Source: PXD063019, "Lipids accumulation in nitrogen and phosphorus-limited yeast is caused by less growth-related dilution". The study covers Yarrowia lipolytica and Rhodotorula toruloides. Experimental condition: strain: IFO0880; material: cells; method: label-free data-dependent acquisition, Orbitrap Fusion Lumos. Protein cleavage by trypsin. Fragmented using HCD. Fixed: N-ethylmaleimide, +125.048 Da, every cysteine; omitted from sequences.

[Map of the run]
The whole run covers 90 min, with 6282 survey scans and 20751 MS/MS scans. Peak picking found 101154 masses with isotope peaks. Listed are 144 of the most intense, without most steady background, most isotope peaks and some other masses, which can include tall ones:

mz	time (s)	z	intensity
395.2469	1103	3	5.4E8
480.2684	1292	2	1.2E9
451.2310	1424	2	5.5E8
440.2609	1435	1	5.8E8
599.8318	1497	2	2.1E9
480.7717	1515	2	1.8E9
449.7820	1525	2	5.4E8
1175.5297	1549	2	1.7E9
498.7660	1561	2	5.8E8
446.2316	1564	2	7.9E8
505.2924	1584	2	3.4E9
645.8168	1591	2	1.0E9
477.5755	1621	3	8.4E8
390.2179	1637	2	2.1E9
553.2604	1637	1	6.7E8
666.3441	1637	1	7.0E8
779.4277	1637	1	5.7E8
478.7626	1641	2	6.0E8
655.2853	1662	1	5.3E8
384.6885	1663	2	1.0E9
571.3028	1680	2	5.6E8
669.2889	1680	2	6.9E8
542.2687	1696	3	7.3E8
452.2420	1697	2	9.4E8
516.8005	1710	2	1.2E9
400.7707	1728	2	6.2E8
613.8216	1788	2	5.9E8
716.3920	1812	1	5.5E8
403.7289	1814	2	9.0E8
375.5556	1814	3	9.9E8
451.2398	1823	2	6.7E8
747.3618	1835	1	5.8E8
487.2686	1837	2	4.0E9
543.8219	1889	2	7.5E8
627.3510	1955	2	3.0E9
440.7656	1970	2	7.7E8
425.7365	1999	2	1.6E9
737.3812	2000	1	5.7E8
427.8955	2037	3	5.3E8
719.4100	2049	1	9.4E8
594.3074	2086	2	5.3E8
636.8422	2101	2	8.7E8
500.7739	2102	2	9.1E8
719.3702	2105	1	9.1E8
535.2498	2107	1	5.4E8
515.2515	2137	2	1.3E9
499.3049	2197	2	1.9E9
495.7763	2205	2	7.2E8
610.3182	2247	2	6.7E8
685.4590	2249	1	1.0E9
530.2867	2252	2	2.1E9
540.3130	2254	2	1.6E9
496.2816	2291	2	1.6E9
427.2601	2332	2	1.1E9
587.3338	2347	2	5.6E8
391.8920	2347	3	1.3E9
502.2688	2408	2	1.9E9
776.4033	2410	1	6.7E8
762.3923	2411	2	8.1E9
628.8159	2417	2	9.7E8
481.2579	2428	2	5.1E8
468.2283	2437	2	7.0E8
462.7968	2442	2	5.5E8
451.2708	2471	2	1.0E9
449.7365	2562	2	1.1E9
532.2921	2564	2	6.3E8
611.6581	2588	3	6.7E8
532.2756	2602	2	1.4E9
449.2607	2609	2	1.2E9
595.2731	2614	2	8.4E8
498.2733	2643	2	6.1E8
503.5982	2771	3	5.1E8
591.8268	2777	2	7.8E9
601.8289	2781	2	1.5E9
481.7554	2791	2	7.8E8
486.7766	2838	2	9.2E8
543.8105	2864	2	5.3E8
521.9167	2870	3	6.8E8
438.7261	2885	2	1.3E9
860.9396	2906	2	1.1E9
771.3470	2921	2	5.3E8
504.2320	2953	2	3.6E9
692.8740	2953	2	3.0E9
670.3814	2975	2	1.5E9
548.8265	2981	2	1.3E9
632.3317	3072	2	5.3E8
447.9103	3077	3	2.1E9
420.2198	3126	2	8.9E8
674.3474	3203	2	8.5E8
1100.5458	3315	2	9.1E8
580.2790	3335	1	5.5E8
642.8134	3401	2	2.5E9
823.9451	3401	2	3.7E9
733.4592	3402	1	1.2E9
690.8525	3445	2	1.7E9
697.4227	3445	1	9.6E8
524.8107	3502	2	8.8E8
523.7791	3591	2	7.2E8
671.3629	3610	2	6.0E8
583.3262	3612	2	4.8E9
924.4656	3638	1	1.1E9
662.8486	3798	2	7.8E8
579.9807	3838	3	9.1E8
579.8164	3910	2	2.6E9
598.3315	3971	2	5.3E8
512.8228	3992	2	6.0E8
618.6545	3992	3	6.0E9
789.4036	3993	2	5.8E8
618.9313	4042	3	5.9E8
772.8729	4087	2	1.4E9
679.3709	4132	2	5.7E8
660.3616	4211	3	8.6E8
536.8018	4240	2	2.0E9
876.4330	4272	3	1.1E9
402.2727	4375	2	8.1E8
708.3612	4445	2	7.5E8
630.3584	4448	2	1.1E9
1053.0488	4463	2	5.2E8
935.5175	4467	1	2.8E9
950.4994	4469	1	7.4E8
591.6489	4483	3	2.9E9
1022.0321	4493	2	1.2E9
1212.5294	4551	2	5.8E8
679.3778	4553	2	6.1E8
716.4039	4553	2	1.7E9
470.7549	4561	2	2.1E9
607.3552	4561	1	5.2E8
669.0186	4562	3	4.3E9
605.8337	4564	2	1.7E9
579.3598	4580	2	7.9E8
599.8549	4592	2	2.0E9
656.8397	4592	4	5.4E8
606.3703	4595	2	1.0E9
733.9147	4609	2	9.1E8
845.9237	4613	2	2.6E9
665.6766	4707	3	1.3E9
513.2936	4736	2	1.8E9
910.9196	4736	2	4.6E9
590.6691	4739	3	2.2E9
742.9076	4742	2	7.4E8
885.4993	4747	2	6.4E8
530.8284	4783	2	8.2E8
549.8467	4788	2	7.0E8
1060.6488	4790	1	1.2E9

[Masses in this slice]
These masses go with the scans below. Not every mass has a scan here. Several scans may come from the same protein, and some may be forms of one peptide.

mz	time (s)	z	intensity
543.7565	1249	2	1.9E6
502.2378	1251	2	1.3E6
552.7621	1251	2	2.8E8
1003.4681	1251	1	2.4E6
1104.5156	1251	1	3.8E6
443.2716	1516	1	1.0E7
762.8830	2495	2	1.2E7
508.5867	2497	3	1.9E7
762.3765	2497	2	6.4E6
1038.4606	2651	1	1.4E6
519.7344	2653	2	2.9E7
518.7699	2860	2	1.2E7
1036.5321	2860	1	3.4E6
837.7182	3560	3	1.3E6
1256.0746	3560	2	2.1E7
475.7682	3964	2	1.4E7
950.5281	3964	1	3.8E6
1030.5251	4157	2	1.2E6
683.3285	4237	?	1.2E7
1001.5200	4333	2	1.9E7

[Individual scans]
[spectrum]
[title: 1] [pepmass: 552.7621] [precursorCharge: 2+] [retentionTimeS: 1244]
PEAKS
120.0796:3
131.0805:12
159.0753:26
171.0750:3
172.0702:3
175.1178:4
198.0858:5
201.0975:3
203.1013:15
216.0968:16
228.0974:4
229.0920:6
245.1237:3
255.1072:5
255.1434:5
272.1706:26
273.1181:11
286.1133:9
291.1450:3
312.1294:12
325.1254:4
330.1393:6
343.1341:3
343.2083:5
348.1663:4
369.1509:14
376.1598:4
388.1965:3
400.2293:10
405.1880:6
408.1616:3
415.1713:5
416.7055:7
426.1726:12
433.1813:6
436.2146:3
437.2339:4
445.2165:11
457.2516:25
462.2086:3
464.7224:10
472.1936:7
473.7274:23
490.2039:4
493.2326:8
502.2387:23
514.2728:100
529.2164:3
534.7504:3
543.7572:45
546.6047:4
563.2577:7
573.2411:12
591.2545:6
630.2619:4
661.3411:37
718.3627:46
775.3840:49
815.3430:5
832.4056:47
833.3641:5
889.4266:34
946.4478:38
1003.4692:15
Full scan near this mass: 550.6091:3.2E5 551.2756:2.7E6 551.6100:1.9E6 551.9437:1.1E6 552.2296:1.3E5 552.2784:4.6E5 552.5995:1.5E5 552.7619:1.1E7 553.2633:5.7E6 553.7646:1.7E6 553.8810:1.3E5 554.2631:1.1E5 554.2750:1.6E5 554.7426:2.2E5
Assigned peaks:
175.1178: y(1)
272.1706: y(2)
343.2083: y(3)
400.2293: y(4)
457.2516: y(5)
514.2728: y(6)
661.3411: y(7)
718.3627: y(8)
775.3840: y(9)
388.1965: y(9)(2+)
832.4056: y(10)
416.7055: y(10)(2+)
889.4266: y(11)
445.2165: y(11)(2+)
946.4478: y(12)
473.7274: y(12)(2+)
1003.4692: y(13)
502.2387: y(13)(2+)
159.0753: b(2)
216.0968: b(3)
273.1181: b(4)
330.1393: b(5)
591.2545: b(8)
255.1434: y(2)-NH3
198.0858: b(3)-H2O
255.1072: b(4)-H2O
312.1294: b(5)-H2O
369.1509: b(6)-H2O
426.1726: b(7)-H2O
573.2411: b(8)-H2O
630.2619: b(9)-H2O
815.3430: b(12)-H2O
131.0805: a(2)
245.1237: a(4)
563.2577: a(8)
543.7572: p-H2O(2+)
172.0702: internal-GGG
229.0920: internal-GGGG
120.0796: immonium F
Top hit: TGGGGGGFGGGAPR [confident, 99%]
Protein: RNA helicase (FGENESH: predicted gene_2.381, A0A0K3CDW2)

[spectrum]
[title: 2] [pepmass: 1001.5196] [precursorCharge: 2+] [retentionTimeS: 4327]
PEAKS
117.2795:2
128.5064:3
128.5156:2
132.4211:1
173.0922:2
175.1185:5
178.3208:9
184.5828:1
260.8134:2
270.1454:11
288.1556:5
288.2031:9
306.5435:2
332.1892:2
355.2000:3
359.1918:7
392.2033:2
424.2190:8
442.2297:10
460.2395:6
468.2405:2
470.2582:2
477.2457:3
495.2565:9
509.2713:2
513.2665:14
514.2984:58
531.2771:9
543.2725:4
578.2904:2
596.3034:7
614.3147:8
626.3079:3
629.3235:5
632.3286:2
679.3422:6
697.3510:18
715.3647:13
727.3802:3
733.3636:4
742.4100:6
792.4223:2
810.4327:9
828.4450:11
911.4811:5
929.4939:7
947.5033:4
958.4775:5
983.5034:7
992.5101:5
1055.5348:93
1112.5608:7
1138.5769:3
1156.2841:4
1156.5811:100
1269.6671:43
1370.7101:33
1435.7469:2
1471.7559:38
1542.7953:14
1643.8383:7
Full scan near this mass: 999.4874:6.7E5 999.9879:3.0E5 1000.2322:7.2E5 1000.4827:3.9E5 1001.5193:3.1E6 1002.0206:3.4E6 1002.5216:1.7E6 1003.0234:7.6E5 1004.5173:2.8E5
Assigned peaks:
175.1185: y(1)
288.2031: y(2)
514.2984: y(4)
629.3235: y(5)
742.4100: y(6)
958.4775: y(8)
1055.5348: y(9)
1156.5811: y(10)
1269.6671: y(11)
1370.7101: y(12)
1471.7559: y(13)
1542.7953: y(14)
1643.8383: y(15)
288.1556: b(3)
359.1918: b(4)
460.2395: b(5)
531.2771: b(6)
632.3286: b(7)
733.3636: b(8)
947.5033: b(10)
1138.5769: y(10)-H2O
727.3802: y(13)-H2O(2+)
270.1454: b(3)-H2O
442.2297: b(5)-H2O
513.2665: b(6)-H2O
614.3147: b(7)-H2O
715.3647: b(8)-H2O
828.4450: b(9)-H2O
929.4939: b(10)-H2O
992.5101: p-H2O(2+)
173.0922: internal-AT
Top hit: SSLATATTITPSELDPELR [confident, 99%]
Protein: Metalloenzyme, LuxS/M16 peptidase-like protein (FGENESH: predicted gene_8.116, A0A0K3CIU1)

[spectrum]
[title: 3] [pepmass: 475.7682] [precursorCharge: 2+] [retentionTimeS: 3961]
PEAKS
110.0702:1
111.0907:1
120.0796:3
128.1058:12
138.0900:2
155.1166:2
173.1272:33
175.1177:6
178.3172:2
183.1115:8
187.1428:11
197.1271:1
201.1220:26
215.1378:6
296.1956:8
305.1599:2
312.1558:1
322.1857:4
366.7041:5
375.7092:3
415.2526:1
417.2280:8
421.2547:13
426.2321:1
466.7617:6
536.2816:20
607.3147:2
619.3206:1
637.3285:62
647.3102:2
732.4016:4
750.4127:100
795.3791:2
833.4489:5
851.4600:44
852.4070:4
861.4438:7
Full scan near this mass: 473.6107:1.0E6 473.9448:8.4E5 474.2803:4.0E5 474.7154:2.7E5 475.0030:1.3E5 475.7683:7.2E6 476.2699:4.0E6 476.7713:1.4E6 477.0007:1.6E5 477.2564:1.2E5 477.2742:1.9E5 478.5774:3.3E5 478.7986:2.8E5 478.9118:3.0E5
Assigned peaks:
175.1177: y(1)
322.1857: y(2)
421.2547: y(3)
536.2816: y(4)
637.3285: y(5)
750.4127: y(6)
375.7092: y(6)(2+)
851.4600: y(7)
426.2321: y(7)(2+)
201.1220: b(2)
415.2526: b(4)
305.1599: y(2)-NH3
619.3206: y(5)-H2O
732.4016: y(6)-H2O
366.7041: y(6)-H2O(2+)
833.4489: y(7)-H2O
417.2280: y(7)-H2O(2+)
183.1115: b(2)-H2O
296.1956: b(3)-H2O
173.1272: a(2)
466.7617: p-H2O(2+)
187.1428: internal-TL-CO
197.1271: internal-TL-H2O
215.1378: internal-TL
120.0796: immonium F
Top hit: VTLTDVFR [confident, 99%]
Protein: Metalloenzyme, LuxS/M16 peptidase-like protein (FGENESH: predicted gene_8.116, A0A0K3CIU1)

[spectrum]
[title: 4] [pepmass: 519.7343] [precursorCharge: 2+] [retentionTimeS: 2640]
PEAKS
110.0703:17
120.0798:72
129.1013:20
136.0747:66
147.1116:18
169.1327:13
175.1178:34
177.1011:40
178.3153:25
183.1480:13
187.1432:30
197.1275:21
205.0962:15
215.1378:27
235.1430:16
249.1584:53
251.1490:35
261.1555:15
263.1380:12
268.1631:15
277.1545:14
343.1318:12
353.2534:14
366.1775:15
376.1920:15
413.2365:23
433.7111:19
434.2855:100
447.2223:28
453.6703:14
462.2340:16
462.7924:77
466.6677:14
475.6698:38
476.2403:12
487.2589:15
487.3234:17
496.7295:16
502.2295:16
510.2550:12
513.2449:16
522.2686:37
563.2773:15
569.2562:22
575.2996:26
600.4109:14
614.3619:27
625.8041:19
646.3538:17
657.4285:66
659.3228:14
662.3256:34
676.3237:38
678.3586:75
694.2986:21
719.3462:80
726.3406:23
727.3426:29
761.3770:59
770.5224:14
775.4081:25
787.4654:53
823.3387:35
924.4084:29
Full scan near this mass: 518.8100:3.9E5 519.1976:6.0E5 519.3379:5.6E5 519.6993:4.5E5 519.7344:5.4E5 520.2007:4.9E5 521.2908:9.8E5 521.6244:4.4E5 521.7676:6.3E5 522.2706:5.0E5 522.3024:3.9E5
Assigned peaks:
147.1116: y(1)
261.1555: y(3)
662.3256: y(6)
719.3462: y(7)
433.7111: y(8)(2+)
129.1013: y(1)-H2O
120.0798: immonium F
Top hit: DGFGSWQGGK [probable, 90%]
Protein: RNA helicase (FGENESH: predicted gene_2.381, A0A0K3CDW2)

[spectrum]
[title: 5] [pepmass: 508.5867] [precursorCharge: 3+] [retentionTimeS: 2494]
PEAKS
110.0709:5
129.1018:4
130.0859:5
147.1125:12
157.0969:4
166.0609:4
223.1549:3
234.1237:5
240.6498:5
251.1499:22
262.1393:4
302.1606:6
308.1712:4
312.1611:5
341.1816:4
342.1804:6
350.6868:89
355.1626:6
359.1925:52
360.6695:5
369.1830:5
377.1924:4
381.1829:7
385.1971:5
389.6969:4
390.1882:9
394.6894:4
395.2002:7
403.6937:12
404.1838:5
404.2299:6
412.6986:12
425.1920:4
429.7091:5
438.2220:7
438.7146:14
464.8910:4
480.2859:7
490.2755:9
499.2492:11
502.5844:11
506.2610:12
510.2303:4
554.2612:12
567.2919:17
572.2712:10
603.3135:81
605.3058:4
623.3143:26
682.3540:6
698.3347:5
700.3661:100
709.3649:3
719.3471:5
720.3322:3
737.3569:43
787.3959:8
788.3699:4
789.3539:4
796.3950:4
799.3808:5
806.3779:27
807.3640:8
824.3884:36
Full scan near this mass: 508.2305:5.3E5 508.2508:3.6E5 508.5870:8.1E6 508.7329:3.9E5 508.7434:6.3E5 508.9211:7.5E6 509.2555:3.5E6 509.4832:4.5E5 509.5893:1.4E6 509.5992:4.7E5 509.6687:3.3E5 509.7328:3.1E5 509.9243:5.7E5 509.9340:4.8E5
Assigned peaks:
147.1125: y(1)
262.1393: y(2)
359.1925: y(3)
506.2610: y(4)
603.3135: y(5)
302.1606: y(5)(2+)
700.3661: y(6)
350.6868: y(6)(2+)
787.3959: y(7)
251.1499: b(2)
308.1712: b(3)
395.2002: b(4)
623.3143: b(6)
312.1611: b(6)(2+)
737.3569: b(7)
369.1830: b(7)(2+)
824.3884: b(8)
412.6986: b(8)(2+)
129.1018: y(1)-H2O
130.0859: y(1)-NH3
341.1816: y(3)-H2O
682.3540: y(6)-H2O
385.1971: y(7)-H2O(2+)
377.1924: b(4)-H2O
490.2755: b(5)-H2O
605.3058: b(6)-H2O
719.3471: b(7)-H2O
720.3322: b(7)-NH3
360.6695: b(7)-NH3(2+)
806.3779: b(8)-H2O
807.3640: b(8)-NH3
403.6937: b(8)-H2O(2+)
404.1838: b(8)-NH3(2+)
223.1549: a(2)
709.3649: a(7)
796.3950: a(8)
502.5844: p-H2O(3+)
342.1804: internal-PPF
554.2612: internal-PPFPD
110.0709: immonium H
Top hit: LHGSLDNSPPFPDK [confident, 99%]
Protein: Uncharacterized protein (FGENESH: predicted gene_14.248, A0A0K3CQ82)

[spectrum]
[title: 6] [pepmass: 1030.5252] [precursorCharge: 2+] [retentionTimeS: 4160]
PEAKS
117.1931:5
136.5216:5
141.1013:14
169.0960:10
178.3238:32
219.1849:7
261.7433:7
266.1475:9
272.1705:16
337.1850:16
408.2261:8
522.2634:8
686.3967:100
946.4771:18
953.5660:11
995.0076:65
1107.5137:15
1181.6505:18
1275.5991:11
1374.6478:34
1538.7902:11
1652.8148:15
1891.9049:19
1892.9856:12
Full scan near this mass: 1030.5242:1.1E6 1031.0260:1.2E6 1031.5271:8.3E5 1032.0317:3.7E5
Assigned peaks:
272.1705: y(2)
686.3967: y(6)
953.5660: y(9)
1181.6505: y(12)
1538.7902: y(16)
1652.8148: y(18)
946.4771: y(21)(2+)
995.0076: y(22)(2+)
169.0960: b(2)
266.1475: b(3)
337.1850: b(4)
408.2261: b(5)
522.2634: b(7)
1107.5137: b(14)
1275.5991: b(16)
1374.6478: b(17)
141.1013: a(2)
Top hit: APPAAGGGGGWGGNPAVPAFVPR [confident, 99%]
Protein: RNA helicase (FGENESH: predicted gene_2.381, A0A0K3CDW2)

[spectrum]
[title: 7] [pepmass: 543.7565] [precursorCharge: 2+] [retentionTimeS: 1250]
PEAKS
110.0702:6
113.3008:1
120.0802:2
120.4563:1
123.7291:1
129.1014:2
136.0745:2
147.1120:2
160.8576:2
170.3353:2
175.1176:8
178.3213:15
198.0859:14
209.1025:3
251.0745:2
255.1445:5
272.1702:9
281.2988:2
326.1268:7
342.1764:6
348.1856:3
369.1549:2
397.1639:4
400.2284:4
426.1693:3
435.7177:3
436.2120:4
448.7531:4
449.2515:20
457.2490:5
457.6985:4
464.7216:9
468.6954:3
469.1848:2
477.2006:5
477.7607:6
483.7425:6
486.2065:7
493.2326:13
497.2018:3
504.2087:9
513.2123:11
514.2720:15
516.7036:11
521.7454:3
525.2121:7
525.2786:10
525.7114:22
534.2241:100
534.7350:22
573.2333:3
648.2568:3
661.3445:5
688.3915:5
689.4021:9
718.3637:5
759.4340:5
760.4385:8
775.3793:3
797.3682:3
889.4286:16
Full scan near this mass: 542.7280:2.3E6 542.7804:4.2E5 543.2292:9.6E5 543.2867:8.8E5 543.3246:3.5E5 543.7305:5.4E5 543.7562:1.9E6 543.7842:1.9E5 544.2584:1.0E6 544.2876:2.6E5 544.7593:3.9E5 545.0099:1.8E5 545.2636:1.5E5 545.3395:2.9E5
Assigned peaks: no ion series assigned
Top hit: no peptide assigned

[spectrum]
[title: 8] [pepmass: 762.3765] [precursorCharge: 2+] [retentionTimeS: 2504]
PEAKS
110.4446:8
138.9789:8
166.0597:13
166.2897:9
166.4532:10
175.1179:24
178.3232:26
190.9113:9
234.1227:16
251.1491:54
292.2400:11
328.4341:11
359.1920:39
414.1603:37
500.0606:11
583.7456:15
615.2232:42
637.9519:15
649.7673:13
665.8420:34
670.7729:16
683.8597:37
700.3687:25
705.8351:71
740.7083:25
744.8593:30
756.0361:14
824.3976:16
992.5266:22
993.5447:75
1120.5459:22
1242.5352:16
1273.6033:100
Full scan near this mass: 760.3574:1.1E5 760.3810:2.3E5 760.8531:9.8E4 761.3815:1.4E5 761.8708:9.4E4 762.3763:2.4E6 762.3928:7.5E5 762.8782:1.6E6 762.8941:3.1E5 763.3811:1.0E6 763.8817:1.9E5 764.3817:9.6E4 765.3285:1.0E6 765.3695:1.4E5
Same neutral mass as scan 5, in a different charge state and at about the same time. Shared peaks include that scan's b(2), b(8), y(3) and y(6).
Assigned peaks:
359.1920: y(3)
700.3687: y(6)
1273.6033: y(12)
705.8351: y(13)(2+)
251.1491: b(2)
824.3976: b(8)
414.1603: internal-DNSP
Top hit: LHGSLDNSPPFPDK [probable, 90%]
Protein: Uncharacterized protein (FGENESH: predicted gene_14.248, A0A0K3CQ82)

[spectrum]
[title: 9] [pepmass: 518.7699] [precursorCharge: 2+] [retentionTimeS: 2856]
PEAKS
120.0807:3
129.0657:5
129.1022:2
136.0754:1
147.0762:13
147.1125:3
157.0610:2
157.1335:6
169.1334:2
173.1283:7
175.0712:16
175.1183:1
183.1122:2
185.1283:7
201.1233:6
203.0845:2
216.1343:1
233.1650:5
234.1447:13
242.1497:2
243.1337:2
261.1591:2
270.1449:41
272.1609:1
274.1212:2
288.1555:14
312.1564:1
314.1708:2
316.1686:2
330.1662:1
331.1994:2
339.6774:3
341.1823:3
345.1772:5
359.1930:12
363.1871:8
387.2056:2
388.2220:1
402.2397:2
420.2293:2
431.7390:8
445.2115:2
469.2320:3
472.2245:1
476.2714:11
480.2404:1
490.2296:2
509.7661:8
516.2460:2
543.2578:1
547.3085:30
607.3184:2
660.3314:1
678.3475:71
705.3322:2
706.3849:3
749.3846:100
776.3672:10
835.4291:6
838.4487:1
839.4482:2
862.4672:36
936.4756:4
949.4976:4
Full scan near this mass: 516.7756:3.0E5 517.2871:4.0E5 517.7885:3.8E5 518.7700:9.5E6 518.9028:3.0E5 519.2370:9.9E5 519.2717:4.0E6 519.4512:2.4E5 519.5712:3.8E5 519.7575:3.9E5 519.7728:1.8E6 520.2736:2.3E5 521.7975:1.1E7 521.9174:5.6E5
Assigned peaks:
147.1125: y(1)
234.1447: y(2)
363.1871: y(3)
476.2714: y(4)
547.3085: y(5)
678.3475: y(6)
339.6774: y(6)(2+)
749.3846: y(7)
862.4672: y(8)
431.7390: y(8)(2+)
949.4976: y(9)
175.0712: b(2)
288.1555: b(3)
359.1930: b(4)
490.2296: b(5)
129.1022: y(1)-H2O
216.1343: y(2)-H2O
345.1772: y(3)-H2O
660.3314: y(6)-H2O
157.0610: b(2)-H2O
270.1449: b(3)-H2O
341.1823: b(4)-H2O
472.2245: b(5)-H2O
543.2578: b(6)-H2O
147.0762: a(2)
331.1994: a(4)
509.7661: p-H2O(2+)
157.1335: internal-LA-CO
173.1283: internal-SL-CO
183.1122: internal-SL-H2O
185.1283: internal-LA
201.1233: internal-SL
203.0845: internal-AM
243.1337: internal-LE
272.1609: internal-SLA
274.1212: internal-AMA
312.1564: internal-LES-H2O
314.1708: internal-ALE
316.1686: internal-LAM
330.1662: internal-LES
387.2056: internal-LAMA
445.2115: internal-MALE
Top hit: SSLAMALESK [confident, 99%]
Protein: Metalloenzyme, LuxS/M16 peptidase-like protein (FGENESH: predicted gene_8.116, A0A0K3CIU1)

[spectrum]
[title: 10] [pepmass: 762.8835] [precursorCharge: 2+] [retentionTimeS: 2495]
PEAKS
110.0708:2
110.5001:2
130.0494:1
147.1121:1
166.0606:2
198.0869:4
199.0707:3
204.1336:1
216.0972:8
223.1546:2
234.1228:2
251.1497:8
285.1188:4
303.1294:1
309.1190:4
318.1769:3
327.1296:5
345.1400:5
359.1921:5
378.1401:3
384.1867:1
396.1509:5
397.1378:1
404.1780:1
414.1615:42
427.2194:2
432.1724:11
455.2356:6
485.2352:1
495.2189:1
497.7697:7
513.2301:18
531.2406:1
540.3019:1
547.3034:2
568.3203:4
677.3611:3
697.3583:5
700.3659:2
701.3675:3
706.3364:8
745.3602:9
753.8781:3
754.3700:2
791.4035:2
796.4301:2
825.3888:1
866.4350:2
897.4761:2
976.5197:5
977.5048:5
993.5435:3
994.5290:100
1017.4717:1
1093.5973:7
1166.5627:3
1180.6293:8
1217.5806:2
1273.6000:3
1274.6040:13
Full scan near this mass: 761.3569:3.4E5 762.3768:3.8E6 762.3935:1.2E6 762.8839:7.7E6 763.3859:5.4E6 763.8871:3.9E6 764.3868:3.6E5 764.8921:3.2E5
Assigned peaks: no ion series assigned
Top hit: no confident match

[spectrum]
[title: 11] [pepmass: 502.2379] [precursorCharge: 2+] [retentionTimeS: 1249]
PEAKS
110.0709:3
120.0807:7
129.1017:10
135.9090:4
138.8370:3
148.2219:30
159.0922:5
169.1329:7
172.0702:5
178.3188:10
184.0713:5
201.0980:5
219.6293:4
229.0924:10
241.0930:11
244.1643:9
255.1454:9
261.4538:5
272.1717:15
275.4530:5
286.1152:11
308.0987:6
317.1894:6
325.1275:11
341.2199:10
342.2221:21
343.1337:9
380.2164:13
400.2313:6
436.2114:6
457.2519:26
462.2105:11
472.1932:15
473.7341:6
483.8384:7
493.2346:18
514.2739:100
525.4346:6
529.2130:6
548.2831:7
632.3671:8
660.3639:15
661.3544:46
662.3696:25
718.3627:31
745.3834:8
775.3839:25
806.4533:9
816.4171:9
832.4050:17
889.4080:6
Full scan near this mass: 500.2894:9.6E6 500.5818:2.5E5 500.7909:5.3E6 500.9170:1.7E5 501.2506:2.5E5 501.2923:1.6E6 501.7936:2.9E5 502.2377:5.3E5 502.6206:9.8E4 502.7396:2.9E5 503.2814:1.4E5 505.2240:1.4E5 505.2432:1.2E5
Compared with scan 1, the neutral mass is about 101.05 Da lighter. The two peak together, so the shorter may have broken off the longer in the ion source. Recurring here: that scan's y(2), y(4), y(5), y(6), y(8), y(9), y(10) and y(12)(2+). Shifted by that mass: scan 1's b(4) to 172.0702 (b(3) here), b(5) to 229.0924 (b(4) here).
Assigned peaks:
272.1717: y(2)
400.2313: y(4)
457.2519: y(5)
514.2739: y(6)
718.3627: y(8)
775.3839: y(9)
832.4050: y(10)
473.7341: y(12)(2+)
172.0702: b(3)
229.0924: b(4)
286.1152: b(5)
343.1337: b(6)
255.1454: y(2)-NH3
325.1275: b(6)-H2O
472.1932: b(7)-H2O
529.2130: b(8)-H2O
201.0980: a(4)
493.2346: p-H2O(2+)
120.0807: immonium F
Top hit: GGGGGGFGGGAPR [confident, 99%]
Protein: RNA helicase (FGENESH: predicted gene_2.381, A0A0K3CDW2)

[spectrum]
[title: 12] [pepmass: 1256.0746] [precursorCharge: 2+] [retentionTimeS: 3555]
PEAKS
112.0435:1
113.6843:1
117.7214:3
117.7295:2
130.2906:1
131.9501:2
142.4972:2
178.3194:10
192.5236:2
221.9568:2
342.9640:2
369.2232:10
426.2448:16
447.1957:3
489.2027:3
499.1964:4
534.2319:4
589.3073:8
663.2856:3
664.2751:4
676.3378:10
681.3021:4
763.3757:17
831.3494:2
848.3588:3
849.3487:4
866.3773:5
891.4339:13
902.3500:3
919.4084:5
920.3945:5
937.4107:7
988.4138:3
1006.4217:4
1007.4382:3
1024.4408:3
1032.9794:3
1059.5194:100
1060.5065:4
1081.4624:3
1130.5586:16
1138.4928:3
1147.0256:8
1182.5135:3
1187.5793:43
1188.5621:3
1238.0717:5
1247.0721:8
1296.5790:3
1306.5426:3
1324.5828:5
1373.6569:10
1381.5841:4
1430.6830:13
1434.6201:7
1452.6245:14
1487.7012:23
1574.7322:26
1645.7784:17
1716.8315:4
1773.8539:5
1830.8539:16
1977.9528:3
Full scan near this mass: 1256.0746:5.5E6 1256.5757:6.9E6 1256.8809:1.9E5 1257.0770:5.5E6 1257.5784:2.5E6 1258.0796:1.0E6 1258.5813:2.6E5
Assigned peaks:
369.2232: y(3)
426.2448: y(4)
589.3073: y(5)
676.3378: y(6)
763.3757: y(7)
891.4339: y(8)
1059.5194: y(10)
1130.5586: y(11)
1187.5793: y(12)
1373.6569: y(13)
1430.6830: y(14)
1487.7012: y(15)
1574.7322: y(16)
1645.7784: y(17)
1716.8315: y(18)
1773.8539: y(19)
1830.8539: y(20)
1977.9528: y(21)
1032.9794: y(22)(2+)
1147.0256: y(25)(2+)
447.1957: b(5)
534.2319: b(6)
681.3021: b(7)
866.3773: b(10)
937.4107: b(11)
1024.4408: b(12)
1081.4624: b(13)
1138.4928: b(14)
1324.5828: b(15)
1381.5841: b(16)
1452.6245: b(17)
663.2856: b(7)-H2O
664.2751: b(7)-NH3
848.3588: b(10)-H2O
849.3487: b(10)-NH3
919.4084: b(11)-H2O
920.3945: b(11)-NH3
1006.4217: b(12)-H2O
1007.4382: b(12)-NH3
1306.5426: b(15)-H2O
1434.6201: b(17)-H2O
1296.5790: a(15)
1247.0721: p-H2O(2+)
Top hit: FAGGNSFGGAASGGWGAPAQSSYGPPR [confident, 99%]
Protein: RNA helicase (FGENESH: predicted gene_2.381, A0A0K3CDW2)

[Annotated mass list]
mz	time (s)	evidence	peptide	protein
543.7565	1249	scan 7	unassigned	-
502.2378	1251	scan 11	GGGGGGFGGGAPR	RNA helicase (A0A0K3CDW2)
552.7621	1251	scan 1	TGGGGGGFGGGAPR	RNA helicase (A0A0K3CDW2)
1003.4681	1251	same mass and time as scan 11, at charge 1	GGGGGGFGGGAPR	RNA helicase (A0A0K3CDW2)
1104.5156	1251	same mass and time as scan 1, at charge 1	TGGGGGGFGGGAPR	RNA helicase (A0A0K3CDW2)
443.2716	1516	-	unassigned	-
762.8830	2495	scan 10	unassigned	-
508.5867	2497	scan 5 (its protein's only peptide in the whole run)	LHGSLDNSPPFPDK	Uncharacterized protein (A0A0K3CQ82) (rests on one peptide)
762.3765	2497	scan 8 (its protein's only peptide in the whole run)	LHGSLDNSPPFPDK	Uncharacterized protein (A0A0K3CQ82) (rests on one peptide)
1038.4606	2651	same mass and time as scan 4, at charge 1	DGFGSWQGGK	RNA helicase (A0A0K3CDW2)
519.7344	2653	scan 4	DGFGSWQGGK	RNA helicase (A0A0K3CDW2)
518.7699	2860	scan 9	SSLAMALESK	Metalloenzyme, LuxS/M16 peptidase-like protein (A0A0K3CIU1)
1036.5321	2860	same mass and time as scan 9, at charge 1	SSLAMALESK	Metalloenzyme, LuxS/M16 peptidase-like protein (A0A0K3CIU1)
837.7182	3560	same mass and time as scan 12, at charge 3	FAGGNSFGGAASGGWGAPAQSSYGPPR	RNA helicase (A0A0K3CDW2)
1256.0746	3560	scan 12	FAGGNSFGGAASGGWGAPAQSSYGPPR	RNA helicase (A0A0K3CDW2)
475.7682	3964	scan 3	VTLTDVFR	Metalloenzyme, LuxS/M16 peptidase-like protein (A0A0K3CIU1)
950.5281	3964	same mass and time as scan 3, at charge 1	VTLTDVFR	Metalloenzyme, LuxS/M16 peptidase-like protein (A0A0K3CIU1)
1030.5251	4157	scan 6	APPAAGGGGGWGGNPAVPAFVPR	RNA helicase (A0A0K3CDW2)
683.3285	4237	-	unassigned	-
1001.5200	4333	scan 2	SSLATATTITPSELDPELR	Metalloenzyme, LuxS/M16 peptidase-like protein (A0A0K3CIU1)

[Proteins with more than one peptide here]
- Scans 1, 4, 6, 11 and 12: 5 peptides of RNA helicase (FGENESH: predicted gene_2.381, A0A0K3CDW2). These scans cover residues 57-79, 89-102, 116-125 and 606-632 of its 659 residues.
- Scans 2, 3 and 9: 3 peptides of Metalloenzyme, LuxS/M16 peptidase-like protein (FGENESH: predicted gene_8.116, A0A0K3CIU1). These scans cover residues 21-39, 447-456 and 486-493 of its 543 residues.